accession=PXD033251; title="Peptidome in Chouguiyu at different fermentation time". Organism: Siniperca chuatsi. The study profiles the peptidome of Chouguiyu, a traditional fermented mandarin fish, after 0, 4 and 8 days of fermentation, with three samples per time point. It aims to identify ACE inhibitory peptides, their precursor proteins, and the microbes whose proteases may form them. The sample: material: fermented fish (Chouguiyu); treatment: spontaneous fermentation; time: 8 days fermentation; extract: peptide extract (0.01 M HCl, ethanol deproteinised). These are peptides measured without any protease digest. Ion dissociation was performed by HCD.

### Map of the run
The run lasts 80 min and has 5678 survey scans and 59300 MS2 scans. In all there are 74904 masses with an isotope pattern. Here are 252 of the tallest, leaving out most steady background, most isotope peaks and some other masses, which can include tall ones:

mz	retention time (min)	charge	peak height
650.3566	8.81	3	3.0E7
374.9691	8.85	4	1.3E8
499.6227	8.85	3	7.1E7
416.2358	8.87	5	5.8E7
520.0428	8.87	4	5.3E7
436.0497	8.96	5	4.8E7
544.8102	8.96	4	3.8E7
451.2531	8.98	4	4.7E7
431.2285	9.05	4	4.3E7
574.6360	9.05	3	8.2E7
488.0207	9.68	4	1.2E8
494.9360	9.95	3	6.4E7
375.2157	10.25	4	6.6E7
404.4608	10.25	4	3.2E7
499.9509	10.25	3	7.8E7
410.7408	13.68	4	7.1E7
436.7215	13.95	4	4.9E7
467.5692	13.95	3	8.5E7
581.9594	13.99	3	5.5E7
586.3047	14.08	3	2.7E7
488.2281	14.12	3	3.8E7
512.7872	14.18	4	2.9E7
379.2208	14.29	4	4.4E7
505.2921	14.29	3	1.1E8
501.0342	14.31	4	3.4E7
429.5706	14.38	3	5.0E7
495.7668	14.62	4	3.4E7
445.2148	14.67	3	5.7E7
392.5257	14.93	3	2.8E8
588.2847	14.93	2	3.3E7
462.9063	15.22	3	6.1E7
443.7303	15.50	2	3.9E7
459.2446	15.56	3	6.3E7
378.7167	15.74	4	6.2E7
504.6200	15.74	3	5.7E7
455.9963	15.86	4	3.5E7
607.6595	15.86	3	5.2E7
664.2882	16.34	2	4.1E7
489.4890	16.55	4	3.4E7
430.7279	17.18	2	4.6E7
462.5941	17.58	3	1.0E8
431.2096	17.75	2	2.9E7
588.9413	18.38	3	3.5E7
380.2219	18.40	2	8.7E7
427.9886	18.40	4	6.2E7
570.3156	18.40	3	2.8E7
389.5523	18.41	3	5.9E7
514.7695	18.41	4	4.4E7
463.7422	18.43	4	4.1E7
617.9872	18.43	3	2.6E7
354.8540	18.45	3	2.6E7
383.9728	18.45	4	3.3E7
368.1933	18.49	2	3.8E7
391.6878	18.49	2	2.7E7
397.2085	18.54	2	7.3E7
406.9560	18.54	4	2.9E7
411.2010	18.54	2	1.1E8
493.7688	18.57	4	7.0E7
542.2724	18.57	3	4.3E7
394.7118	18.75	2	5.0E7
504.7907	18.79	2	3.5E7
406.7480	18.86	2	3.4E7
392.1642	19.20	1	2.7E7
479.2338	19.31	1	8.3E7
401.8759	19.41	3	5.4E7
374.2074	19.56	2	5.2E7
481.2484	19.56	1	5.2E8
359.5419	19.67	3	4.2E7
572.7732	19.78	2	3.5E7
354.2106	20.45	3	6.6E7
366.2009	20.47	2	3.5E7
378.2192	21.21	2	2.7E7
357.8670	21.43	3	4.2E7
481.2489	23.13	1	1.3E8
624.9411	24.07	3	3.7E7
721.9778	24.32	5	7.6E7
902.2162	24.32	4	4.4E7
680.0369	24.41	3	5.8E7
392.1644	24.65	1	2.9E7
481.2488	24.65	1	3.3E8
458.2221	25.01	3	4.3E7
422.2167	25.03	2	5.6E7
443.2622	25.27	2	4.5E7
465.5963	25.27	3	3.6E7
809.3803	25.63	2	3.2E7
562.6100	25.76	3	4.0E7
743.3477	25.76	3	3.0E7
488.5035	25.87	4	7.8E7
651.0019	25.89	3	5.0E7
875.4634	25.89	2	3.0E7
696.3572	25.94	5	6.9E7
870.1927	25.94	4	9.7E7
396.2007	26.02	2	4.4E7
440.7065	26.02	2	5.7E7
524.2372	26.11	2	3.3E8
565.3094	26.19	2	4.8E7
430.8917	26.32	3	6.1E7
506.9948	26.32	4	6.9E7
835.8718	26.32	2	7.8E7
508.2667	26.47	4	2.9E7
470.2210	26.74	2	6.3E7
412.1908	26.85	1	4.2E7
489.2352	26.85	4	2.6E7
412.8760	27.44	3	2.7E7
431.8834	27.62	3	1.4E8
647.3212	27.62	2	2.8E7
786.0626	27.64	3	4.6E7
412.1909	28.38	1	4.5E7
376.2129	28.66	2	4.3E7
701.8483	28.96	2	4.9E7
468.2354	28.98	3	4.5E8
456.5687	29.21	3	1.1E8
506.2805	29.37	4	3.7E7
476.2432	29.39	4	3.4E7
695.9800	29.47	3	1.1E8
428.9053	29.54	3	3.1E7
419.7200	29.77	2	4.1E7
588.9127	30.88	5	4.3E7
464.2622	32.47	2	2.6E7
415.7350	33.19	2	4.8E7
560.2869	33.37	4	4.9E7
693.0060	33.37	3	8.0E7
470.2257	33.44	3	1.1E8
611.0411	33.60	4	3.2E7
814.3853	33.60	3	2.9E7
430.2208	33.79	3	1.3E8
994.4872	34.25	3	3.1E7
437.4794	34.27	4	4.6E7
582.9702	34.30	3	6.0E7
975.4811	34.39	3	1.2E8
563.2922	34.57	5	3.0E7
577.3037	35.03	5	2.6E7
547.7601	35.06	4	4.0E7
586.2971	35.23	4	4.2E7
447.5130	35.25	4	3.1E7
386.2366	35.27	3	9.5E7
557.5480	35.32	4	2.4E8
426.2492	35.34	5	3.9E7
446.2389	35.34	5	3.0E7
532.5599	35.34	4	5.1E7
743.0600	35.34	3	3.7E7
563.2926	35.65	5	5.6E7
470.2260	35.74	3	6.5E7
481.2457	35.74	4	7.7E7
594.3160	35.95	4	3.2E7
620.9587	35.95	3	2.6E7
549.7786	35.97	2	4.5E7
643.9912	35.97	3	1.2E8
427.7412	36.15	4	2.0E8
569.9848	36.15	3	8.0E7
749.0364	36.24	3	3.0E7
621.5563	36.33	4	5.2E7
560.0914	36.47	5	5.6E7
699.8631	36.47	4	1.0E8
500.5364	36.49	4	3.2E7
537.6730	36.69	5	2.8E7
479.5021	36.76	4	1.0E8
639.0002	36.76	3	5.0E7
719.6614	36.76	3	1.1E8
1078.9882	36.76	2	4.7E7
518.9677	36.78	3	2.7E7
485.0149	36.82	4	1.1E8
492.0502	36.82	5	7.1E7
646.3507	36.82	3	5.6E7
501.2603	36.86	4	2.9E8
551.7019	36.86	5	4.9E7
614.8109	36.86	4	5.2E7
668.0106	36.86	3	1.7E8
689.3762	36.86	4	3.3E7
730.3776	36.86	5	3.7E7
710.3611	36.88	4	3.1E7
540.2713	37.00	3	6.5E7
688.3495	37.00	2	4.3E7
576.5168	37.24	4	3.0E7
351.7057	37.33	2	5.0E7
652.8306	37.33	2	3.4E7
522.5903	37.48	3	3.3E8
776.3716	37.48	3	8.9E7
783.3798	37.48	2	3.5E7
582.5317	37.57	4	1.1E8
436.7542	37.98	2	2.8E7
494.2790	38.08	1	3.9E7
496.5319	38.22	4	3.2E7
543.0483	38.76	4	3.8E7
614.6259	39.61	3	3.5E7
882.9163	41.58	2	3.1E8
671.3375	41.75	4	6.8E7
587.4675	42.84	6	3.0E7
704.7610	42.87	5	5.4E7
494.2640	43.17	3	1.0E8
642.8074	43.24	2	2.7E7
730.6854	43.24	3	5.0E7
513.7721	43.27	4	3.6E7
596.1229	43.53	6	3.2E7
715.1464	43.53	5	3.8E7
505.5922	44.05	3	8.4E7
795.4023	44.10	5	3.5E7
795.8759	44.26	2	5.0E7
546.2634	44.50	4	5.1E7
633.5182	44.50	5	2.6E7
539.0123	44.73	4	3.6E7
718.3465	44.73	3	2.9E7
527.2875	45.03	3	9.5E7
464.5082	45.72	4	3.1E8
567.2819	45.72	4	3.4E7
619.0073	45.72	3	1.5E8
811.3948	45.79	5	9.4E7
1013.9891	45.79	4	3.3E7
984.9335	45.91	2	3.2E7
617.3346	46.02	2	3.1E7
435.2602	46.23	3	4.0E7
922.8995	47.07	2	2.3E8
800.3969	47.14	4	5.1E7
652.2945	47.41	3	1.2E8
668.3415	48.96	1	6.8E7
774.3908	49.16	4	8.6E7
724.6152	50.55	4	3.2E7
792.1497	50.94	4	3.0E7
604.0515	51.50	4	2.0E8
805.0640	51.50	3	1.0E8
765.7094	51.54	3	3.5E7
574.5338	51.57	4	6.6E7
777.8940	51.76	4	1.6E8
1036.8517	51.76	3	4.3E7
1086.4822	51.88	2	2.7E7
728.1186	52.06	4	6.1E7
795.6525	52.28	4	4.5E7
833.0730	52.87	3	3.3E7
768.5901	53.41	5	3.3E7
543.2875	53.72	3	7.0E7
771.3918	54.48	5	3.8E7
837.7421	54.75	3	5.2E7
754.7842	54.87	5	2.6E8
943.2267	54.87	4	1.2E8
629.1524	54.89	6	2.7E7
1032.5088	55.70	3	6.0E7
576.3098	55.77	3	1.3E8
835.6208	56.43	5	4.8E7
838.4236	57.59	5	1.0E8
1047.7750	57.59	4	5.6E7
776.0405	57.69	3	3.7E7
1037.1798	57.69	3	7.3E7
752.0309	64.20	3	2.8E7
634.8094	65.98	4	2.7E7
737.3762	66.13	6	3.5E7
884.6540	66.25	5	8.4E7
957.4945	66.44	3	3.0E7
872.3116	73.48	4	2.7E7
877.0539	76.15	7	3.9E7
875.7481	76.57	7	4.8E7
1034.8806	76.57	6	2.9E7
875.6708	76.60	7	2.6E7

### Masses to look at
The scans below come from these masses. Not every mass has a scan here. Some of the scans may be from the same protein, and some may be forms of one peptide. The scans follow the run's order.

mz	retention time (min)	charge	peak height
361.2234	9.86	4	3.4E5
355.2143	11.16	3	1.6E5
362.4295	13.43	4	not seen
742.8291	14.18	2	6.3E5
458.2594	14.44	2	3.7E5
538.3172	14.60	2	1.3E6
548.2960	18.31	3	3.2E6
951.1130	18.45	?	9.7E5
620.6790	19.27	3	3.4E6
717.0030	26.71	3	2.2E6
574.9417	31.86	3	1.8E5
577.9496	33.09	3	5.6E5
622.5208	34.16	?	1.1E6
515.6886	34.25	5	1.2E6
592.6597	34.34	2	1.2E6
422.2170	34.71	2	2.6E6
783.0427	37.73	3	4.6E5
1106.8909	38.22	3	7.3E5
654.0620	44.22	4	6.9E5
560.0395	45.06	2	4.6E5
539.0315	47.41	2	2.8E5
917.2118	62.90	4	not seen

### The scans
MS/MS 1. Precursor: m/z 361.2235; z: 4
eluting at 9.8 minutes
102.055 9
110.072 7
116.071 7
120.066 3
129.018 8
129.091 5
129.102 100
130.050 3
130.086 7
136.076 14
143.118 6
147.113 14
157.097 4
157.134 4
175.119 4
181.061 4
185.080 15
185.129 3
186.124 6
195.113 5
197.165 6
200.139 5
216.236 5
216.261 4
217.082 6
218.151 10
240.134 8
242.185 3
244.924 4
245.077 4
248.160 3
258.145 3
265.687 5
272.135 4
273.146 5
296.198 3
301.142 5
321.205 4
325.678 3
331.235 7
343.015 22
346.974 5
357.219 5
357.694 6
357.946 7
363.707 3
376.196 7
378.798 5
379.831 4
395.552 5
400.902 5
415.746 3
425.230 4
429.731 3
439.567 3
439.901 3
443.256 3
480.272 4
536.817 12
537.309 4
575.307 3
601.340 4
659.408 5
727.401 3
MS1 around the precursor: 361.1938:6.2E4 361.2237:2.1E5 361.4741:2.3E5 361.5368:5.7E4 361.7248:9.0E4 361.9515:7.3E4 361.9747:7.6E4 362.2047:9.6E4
Peptide call: KLAEKNVEAKIAK
Conf.: strong
Labelled peaks: 102.055 [imm(E)], 129.102 [y1-H2O], 130.086 [y1-NH3], 147.113 [y1], 200.139 [y2-H2O], 218.151 [y2], 242.185 [b2], 265.687 [y5^2], 296.198 [b3-NH3], 321.205 [y6-H2O^2], 331.235 [y3], 400.902 [y11^3], 659.408 [y6]

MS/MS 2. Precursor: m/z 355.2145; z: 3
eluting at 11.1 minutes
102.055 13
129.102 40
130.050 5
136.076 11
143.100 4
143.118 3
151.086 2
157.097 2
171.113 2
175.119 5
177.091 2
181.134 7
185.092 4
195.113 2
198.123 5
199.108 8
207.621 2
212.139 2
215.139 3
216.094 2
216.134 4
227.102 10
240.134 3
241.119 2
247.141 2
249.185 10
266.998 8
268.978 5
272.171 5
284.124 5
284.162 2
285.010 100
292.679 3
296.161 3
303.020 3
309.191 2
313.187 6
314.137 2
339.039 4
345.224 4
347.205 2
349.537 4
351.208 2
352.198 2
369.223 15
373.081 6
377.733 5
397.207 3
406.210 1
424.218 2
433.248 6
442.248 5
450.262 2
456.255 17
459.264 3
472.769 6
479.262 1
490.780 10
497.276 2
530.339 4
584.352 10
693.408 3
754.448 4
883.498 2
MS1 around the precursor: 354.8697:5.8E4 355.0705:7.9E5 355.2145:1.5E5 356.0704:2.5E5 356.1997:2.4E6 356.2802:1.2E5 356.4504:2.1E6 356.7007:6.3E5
Peptide call: unassigned

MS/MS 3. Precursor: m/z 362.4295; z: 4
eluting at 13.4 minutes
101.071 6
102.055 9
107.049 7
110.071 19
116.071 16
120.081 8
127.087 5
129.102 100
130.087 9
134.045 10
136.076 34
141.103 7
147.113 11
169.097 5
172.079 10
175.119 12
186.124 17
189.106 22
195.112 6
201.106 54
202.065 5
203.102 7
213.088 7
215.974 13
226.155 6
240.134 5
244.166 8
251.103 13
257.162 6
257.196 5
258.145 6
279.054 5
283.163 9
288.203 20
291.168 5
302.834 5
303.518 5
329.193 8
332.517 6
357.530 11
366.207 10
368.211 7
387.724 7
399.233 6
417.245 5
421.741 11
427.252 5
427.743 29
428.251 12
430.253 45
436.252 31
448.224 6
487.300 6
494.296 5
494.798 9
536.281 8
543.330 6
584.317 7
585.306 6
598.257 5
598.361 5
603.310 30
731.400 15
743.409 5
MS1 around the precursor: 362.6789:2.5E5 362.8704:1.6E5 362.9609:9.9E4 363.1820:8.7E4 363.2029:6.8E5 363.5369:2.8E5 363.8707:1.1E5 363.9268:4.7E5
Peptide call: no confident match

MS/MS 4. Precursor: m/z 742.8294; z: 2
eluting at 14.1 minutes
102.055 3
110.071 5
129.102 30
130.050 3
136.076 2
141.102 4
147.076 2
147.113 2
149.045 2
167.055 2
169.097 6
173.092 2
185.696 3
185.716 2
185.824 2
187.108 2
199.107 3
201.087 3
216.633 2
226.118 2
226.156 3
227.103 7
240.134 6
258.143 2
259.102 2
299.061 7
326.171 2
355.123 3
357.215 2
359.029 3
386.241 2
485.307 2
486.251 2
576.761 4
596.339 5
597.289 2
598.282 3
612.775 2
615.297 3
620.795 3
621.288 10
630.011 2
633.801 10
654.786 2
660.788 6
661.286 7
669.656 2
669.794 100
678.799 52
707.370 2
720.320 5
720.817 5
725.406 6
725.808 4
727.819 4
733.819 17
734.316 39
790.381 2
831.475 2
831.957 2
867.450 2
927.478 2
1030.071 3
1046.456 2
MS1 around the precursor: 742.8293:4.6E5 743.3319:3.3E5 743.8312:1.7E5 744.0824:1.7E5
Peptide call: no peptide assigned

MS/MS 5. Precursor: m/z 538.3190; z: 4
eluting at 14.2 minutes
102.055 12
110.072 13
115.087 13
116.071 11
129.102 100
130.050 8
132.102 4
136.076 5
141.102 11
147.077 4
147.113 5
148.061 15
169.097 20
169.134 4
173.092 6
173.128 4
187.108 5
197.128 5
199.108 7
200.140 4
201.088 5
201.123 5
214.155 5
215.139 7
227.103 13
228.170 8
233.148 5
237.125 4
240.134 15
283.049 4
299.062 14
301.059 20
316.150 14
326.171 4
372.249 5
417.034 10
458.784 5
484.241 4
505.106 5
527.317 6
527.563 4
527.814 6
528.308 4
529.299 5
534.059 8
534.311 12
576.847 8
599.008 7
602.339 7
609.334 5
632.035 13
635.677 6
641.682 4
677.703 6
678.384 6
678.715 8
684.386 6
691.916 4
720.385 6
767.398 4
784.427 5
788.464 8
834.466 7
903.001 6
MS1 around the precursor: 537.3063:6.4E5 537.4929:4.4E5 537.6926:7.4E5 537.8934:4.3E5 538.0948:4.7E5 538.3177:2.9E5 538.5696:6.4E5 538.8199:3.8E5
Peptide call: none found

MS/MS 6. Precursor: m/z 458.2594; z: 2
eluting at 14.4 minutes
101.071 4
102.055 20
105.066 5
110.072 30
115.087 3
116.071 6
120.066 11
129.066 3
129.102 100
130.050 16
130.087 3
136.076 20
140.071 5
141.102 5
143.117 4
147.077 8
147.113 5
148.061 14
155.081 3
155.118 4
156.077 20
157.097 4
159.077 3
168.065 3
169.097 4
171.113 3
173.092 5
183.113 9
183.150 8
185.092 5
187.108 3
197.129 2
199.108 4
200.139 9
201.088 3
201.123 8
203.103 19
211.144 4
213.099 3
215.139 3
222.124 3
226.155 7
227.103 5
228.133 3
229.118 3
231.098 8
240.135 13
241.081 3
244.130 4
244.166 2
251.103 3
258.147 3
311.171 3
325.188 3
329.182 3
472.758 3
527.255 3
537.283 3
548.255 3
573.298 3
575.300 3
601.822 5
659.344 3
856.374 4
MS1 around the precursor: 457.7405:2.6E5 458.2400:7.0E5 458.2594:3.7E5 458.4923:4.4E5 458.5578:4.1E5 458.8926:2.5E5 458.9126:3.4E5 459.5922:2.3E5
Peptide call: not identified

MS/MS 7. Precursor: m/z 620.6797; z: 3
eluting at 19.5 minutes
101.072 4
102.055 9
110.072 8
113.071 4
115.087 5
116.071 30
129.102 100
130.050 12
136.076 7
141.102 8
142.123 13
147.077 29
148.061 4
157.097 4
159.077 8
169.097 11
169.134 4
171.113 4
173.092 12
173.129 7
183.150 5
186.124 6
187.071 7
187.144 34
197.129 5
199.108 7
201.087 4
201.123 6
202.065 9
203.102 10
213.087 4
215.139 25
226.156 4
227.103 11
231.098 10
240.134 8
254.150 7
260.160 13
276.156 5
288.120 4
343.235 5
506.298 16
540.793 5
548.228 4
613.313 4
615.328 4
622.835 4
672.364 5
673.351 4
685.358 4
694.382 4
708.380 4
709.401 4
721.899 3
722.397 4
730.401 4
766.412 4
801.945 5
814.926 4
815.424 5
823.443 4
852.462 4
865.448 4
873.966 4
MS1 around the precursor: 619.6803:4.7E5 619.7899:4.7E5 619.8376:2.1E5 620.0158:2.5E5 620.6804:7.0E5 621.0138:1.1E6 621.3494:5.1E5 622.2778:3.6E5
Peptide call: not identified

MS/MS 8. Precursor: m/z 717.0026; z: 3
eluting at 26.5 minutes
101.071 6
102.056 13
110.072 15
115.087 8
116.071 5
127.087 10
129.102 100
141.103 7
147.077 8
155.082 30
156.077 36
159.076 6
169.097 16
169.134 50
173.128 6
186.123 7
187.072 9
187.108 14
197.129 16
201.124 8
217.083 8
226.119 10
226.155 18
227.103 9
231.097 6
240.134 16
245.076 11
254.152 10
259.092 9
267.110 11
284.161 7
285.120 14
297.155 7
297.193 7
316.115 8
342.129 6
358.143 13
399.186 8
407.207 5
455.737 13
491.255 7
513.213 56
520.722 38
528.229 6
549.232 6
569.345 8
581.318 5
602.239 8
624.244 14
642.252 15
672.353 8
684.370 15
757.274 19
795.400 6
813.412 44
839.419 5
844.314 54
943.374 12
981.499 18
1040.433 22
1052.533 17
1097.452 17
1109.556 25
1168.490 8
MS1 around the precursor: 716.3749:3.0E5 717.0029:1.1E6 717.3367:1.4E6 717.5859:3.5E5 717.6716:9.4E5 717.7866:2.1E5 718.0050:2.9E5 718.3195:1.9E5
Peptide call: KVAQAADEPAAGPVSDEPMEH
Conf.: very strong
Labelled peaks: 101.071 [imm(Q)], 102.056 [imm(E)], 110.072 [imm(H)], 127.087 [internal-GP-CO], 141.103 [b3-H2O^2], 155.082 [internal-GP], 156.077 [y1], 159.076 [internal-AD-CO], 169.097 [internal-PA], 169.134 [internal-PV-CO], 187.072 [internal-AD], 187.108 [internal-VS], 197.129 [internal-PV], 217.083 [internal-DE-CO], 226.119 [internal-AGP], 227.103 [internal-EP], 240.134 [internal-PAA], 245.076 [internal-DE], 254.152 [internal-GPV], 267.110 [y2-H2O], 284.161 [internal-PVS], 285.120 [y2], 297.155 [internal-PAAG], 316.115 [internal-ADE], 342.129 [internal-DEP], 358.143 [internal-EPM], 399.186 [internal-PVSD], 407.207 [b8^2], 455.737 [b9^2], 491.255 [b10^2], 513.213 [y4], 520.722 [y9^2], 528.229 [internal-PVSDE], 549.232 [y10^2], 569.345 [b6], 624.244 [y5-H2O], 642.252 [y5], 684.370 [b7], 757.274 [y6], 795.400 [b8-H2O], 813.412 [b8], 844.314 [y7], 943.374 [y8], 981.499 [b10], 1040.433 [y9], 1052.533 [b11], 1097.452 [y10], 1109.556 [b12], 1168.490 [y11]

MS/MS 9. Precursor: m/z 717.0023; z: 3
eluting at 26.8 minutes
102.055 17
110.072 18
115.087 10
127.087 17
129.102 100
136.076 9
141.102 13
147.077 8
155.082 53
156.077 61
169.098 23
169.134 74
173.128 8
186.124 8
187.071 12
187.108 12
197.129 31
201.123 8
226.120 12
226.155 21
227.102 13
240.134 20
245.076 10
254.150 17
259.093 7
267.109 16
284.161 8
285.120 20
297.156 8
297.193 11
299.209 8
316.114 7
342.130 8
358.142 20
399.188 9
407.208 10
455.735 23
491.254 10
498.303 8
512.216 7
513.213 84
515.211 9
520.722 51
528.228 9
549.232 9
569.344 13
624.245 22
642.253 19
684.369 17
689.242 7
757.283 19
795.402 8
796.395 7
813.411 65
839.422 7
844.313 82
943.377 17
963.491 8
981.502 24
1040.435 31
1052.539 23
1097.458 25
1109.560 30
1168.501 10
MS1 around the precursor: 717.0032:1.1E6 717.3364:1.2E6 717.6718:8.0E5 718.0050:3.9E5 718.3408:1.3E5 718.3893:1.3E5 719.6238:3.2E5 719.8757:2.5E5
Same precursor as scan 8 and at about the same time. The peaks in common include scan 8's y6, y7, y8, y9, y9^2, y10, y10^2 and y11.
Peptide call: KVAQAADEPAAGPVSDEPMEH
Conf.: very strong
Labelled peaks: 102.055 [imm(E)], 110.072 [imm(H)], 127.087 [internal-GP-CO], 141.102 [b3-H2O^2], 155.082 [internal-GP], 156.077 [y1], 169.098 [internal-PA], 169.134 [internal-PV-CO], 187.071 [internal-AD], 187.108 [internal-VS], 197.129 [internal-PV], 226.120 [internal-AGP], 227.102 [internal-EP], 240.134 [internal-PAA], 245.076 [internal-DE], 254.150 [internal-GPV], 267.109 [y2-H2O], 284.161 [internal-PVS], 285.120 [y2], 297.156 [internal-PAAG], 299.209 [b3], 316.114 [internal-ADE], 342.130 [internal-DEP], 358.142 [internal-EPM], 399.188 [internal-PVSD], 407.208 [b8^2], 455.735 [b9^2], 491.254 [b10^2], 498.303 [b5], 513.213 [y4], 520.722 [y9^2], 528.228 [internal-PVSDE], 549.232 [y10^2], 569.344 [b6], 624.245 [y5-H2O], 642.253 [y5], 684.369 [b7], 757.283 [y6], 795.402 [b8-H2O], 813.411 [b8], 844.313 [y7], 943.377 [y8], 963.491 [b10-H2O], 981.502 [b10], 1040.435 [y9], 1052.539 [b11], 1097.458 [y10], 1109.560 [b12], 1168.501 [y11]

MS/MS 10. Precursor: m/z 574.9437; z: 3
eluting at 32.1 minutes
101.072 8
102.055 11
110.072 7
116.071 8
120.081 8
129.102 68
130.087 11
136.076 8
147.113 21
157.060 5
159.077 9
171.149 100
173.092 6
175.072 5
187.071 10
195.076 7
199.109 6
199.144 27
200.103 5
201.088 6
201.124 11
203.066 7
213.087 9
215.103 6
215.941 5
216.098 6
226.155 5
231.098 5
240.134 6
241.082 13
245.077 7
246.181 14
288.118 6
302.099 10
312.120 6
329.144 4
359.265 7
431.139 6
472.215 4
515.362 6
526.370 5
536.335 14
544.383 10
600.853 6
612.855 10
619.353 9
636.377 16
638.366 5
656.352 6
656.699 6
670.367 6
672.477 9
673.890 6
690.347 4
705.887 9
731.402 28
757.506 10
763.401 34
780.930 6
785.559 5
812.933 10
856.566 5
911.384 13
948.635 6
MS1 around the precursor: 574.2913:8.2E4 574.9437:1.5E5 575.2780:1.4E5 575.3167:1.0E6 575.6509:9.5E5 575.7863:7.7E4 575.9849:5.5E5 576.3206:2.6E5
Peptide call: EEGRLLGGTKNDFCSP
Conf.: weak
Labelled peaks: 102.055 [a1], 116.071 [y1], 120.081 [imm(F)], 231.098 [a2], 241.082 [b2-H2O], 288.118 [a3], 472.215 [b4], 911.384 [y8]
Probably co-isolated: VVDADEM(+15.99)YLKGKLVK (3+), giving 147.113 [y1], 199.144 [b2], 246.181 [y2], 359.265 [y3], 544.383 [y5], 672.477 [y6], 785.559 [y7]

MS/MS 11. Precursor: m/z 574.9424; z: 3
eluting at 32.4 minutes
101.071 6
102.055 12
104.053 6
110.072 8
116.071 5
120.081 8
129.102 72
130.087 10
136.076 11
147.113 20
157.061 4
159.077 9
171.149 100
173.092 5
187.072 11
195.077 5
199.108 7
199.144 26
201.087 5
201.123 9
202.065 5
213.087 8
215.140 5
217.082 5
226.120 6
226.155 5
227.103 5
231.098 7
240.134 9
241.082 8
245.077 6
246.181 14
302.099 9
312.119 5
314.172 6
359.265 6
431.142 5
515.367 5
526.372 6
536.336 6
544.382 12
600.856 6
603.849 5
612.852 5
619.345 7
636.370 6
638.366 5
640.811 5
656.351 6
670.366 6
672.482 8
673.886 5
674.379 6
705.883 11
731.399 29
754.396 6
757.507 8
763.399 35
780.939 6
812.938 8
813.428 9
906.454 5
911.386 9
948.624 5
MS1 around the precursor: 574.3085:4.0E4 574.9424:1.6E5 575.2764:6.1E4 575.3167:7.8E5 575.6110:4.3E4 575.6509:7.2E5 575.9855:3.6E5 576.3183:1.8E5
Peptide call: EEGRLLGGTKNDFCSP
Conf.: weak
Labelled peaks: 102.055 [a1], 116.071 [y1], 120.081 [imm(F)], 231.098 [a2], 241.082 [b2-H2O], 911.386 [y8]
Probably co-isolated: VVDADEM(+15.99)YLKGKLVK (3+), giving 147.113 [y1], 199.144 [b2], 246.181 [y2], 314.172 [b3], 359.265 [y3], 544.382 [y5], 672.482 [y6], 948.624 [y8]

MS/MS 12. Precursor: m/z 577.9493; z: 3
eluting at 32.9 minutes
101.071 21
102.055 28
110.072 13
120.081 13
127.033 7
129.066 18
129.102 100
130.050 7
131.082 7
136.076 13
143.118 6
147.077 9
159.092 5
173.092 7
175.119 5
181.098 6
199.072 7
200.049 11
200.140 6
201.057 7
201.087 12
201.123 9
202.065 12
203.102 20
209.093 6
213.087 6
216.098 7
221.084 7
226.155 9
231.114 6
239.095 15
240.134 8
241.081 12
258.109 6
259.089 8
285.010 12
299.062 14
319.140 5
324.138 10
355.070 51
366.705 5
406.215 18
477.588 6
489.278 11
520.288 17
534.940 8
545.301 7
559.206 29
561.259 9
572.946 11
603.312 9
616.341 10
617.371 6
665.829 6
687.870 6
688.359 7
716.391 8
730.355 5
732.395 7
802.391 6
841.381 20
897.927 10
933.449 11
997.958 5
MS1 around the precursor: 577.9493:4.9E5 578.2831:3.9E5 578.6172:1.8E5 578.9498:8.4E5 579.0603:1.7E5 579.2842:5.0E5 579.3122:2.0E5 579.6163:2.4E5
Peptide call: none found

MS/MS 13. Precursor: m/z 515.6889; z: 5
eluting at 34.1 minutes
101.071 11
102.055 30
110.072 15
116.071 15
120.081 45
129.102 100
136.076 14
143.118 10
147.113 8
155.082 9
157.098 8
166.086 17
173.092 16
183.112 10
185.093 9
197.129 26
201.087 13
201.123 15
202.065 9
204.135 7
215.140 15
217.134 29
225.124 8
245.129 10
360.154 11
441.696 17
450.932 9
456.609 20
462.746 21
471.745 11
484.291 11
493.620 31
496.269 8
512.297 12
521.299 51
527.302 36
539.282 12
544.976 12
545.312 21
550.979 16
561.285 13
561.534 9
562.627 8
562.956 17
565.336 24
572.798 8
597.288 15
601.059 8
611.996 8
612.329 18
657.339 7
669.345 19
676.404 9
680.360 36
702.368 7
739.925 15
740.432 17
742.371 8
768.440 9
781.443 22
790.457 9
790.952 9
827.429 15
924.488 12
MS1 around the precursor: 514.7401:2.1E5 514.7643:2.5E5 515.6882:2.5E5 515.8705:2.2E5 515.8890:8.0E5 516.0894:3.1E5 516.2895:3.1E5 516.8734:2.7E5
Peptide call: no peptide assigned

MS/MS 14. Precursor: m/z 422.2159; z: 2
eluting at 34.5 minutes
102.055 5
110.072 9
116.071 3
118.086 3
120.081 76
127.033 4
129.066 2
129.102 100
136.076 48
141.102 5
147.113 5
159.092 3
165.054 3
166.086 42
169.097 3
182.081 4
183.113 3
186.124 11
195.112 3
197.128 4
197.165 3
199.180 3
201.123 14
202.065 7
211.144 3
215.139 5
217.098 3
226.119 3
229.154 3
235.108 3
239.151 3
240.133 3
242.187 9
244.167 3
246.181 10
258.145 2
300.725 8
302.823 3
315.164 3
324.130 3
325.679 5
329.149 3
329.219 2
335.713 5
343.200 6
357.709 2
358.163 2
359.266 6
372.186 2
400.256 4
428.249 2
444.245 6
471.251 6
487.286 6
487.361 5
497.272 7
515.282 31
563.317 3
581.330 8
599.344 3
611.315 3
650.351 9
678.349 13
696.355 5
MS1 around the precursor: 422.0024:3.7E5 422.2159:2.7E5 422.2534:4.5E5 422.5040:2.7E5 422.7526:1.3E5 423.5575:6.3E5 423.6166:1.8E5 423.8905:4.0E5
Peptide call: none found

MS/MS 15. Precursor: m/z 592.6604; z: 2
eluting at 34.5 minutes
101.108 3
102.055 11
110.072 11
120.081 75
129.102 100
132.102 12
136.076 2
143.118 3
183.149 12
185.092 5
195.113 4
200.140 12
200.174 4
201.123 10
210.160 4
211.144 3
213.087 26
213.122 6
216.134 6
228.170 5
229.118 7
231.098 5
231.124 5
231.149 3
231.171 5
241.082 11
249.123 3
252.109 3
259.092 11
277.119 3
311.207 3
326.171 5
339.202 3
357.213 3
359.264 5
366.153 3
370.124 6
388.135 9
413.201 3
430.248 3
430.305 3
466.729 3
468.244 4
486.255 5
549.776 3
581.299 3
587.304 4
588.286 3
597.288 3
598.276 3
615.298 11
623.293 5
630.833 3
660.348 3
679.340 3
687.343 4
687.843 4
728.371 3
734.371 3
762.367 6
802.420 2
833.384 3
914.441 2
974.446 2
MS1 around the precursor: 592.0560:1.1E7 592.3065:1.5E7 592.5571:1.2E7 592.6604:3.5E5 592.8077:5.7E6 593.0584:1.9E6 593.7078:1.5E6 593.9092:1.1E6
Peptide call: none found
Seems to contain ions of: KVEEEFPDLSKHNNHMAKVL (4+), giving 132.102 [y1], 228.170 [b2], 231.171 [y2], 357.213 [b3], 359.264 [y3], 430.305 [y4], 486.255 [b4], 615.298 [b5], 762.367 [b6], 974.446 [b8]

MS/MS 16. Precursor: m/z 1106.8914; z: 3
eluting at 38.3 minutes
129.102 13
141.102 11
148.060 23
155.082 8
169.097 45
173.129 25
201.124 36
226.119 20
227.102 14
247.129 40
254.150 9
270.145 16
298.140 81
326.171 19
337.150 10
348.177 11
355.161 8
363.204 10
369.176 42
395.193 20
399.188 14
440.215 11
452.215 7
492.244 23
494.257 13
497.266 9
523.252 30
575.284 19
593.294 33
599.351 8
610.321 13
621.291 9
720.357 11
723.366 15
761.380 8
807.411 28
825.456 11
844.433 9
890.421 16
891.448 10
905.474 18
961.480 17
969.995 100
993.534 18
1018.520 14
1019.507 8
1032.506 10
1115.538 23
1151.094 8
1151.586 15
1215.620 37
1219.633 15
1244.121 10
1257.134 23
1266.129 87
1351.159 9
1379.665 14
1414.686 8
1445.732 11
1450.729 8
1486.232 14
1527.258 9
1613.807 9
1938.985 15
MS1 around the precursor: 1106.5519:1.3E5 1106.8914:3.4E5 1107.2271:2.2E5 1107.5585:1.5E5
Peptide call: no reliable match

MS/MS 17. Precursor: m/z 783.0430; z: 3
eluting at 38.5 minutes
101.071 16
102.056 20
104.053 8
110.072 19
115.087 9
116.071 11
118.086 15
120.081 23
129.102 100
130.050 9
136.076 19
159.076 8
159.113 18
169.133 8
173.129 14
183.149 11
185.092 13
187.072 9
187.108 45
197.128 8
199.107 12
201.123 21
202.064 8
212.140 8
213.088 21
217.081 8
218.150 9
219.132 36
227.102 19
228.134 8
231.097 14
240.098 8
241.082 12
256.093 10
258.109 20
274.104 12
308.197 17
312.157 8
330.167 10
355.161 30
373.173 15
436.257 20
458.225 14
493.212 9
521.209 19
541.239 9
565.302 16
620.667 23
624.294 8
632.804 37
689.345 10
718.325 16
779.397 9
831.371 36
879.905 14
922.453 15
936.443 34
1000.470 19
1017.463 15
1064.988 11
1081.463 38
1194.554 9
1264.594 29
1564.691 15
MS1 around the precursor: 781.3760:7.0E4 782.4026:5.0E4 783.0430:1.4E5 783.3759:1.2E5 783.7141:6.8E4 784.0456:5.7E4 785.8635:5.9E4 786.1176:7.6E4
Peptide call: GDDTGAKVERADGYEPPIQETV
Conf.: strong
Labelled peaks: 101.071 [imm(Q)], 102.056 [imm(E)], 118.086 [y1], 136.076 [imm(Y)], 201.123 [y2-H2O], 219.132 [y2], 256.093 [internal-DTG-H2O], 274.104 [internal-DTG], 308.197 [internal-PPI], 330.167 [y3-H2O], 436.257 [internal-PPIQ], 458.225 [y4-H2O], 718.325 [b14^2], 831.371 [b16^2], 879.905 [b17^2], 936.443 [b18^2], 1000.470 [b19^2], 1064.988 [b20^2], 1564.691 [b15]

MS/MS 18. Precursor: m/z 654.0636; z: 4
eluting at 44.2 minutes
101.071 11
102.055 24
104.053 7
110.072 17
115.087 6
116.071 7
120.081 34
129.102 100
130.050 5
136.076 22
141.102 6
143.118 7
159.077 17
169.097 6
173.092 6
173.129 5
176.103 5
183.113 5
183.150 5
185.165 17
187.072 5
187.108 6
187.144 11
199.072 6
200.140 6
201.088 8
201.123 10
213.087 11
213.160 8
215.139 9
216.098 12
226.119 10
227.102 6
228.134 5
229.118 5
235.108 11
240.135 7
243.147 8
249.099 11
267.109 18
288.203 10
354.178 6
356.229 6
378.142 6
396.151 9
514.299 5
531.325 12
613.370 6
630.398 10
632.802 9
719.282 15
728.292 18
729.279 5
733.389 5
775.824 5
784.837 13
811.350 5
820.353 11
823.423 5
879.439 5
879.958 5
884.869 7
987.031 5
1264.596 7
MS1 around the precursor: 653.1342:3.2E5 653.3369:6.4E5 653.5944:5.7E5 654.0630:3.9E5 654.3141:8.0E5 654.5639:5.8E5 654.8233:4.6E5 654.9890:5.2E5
Peptide call: not identified

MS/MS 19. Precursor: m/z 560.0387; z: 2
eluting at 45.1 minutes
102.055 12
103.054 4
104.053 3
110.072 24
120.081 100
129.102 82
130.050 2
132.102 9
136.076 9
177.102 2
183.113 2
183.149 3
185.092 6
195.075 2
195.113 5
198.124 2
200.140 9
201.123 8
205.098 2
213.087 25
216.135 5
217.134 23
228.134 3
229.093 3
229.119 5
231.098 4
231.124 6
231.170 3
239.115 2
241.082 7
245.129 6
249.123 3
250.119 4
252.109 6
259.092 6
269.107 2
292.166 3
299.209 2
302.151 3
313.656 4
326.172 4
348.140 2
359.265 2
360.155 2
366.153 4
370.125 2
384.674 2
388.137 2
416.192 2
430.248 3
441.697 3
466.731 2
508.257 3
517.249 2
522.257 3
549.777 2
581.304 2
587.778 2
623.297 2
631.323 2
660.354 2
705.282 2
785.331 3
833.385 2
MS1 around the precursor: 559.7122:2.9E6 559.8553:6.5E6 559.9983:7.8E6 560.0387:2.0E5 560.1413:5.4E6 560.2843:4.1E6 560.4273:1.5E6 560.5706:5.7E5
Peptide call: not identified

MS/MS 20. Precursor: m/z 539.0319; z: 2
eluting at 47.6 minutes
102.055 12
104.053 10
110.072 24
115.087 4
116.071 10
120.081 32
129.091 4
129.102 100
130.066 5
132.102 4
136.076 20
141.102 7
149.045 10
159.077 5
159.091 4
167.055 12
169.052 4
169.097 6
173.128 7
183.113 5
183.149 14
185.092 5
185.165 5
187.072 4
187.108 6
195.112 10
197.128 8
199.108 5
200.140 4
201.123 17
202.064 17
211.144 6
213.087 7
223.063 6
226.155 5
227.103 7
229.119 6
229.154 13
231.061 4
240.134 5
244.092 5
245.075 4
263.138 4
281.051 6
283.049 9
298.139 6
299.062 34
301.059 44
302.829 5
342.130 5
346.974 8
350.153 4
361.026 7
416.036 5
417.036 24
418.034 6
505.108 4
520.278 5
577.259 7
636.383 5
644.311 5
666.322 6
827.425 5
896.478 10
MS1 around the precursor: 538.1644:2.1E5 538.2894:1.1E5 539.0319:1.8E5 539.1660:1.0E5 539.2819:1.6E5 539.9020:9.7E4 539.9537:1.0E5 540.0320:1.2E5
Peptide call: unassigned

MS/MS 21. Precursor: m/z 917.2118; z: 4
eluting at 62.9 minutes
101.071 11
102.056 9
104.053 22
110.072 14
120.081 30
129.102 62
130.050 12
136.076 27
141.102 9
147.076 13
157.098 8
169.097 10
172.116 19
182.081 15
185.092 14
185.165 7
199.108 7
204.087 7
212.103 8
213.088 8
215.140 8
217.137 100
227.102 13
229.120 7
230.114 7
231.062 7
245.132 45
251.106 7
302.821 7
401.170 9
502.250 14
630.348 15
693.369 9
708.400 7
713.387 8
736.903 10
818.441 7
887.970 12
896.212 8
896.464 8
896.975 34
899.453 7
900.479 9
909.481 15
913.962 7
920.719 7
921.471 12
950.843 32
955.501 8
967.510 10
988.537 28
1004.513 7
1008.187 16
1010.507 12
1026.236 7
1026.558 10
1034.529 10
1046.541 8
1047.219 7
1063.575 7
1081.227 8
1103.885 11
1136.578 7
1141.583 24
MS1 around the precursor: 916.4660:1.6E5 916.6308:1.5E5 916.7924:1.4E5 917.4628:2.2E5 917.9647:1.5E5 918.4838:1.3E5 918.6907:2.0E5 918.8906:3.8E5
Peptide call: unidentified

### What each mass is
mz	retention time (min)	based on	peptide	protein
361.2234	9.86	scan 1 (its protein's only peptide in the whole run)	KLAEKNVEAKIAK	rpl13a (rests on one peptide)
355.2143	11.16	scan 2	unassigned	-
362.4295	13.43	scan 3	unassigned	-
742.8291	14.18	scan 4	unassigned	-
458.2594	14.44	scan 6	unassigned	-
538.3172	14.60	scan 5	unassigned	-
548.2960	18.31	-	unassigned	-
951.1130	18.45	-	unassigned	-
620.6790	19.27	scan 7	unassigned	-
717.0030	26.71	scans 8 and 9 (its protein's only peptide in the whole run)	KVAQAADEPAAGPVSDEPMEH	Proteasome subunit alpha (Q2KKW7) (rests on one peptide)
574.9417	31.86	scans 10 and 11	EEGRLLGGTKNDFCSP (uncertain)	sacs, if the peptide is right
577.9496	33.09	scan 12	unassigned	-
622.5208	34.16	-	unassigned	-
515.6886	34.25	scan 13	unassigned	-
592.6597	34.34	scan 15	unassigned	-
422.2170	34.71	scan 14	unassigned	-
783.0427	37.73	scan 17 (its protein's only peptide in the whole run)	GDDTGAKVERADGYEPPIQETV	40S ribosomal protein S3a (Q2KL00) (rests on one peptide)
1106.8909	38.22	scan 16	unassigned	-
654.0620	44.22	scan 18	unassigned	-
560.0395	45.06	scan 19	unassigned	-
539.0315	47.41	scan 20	unassigned	-
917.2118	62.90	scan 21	unassigned	-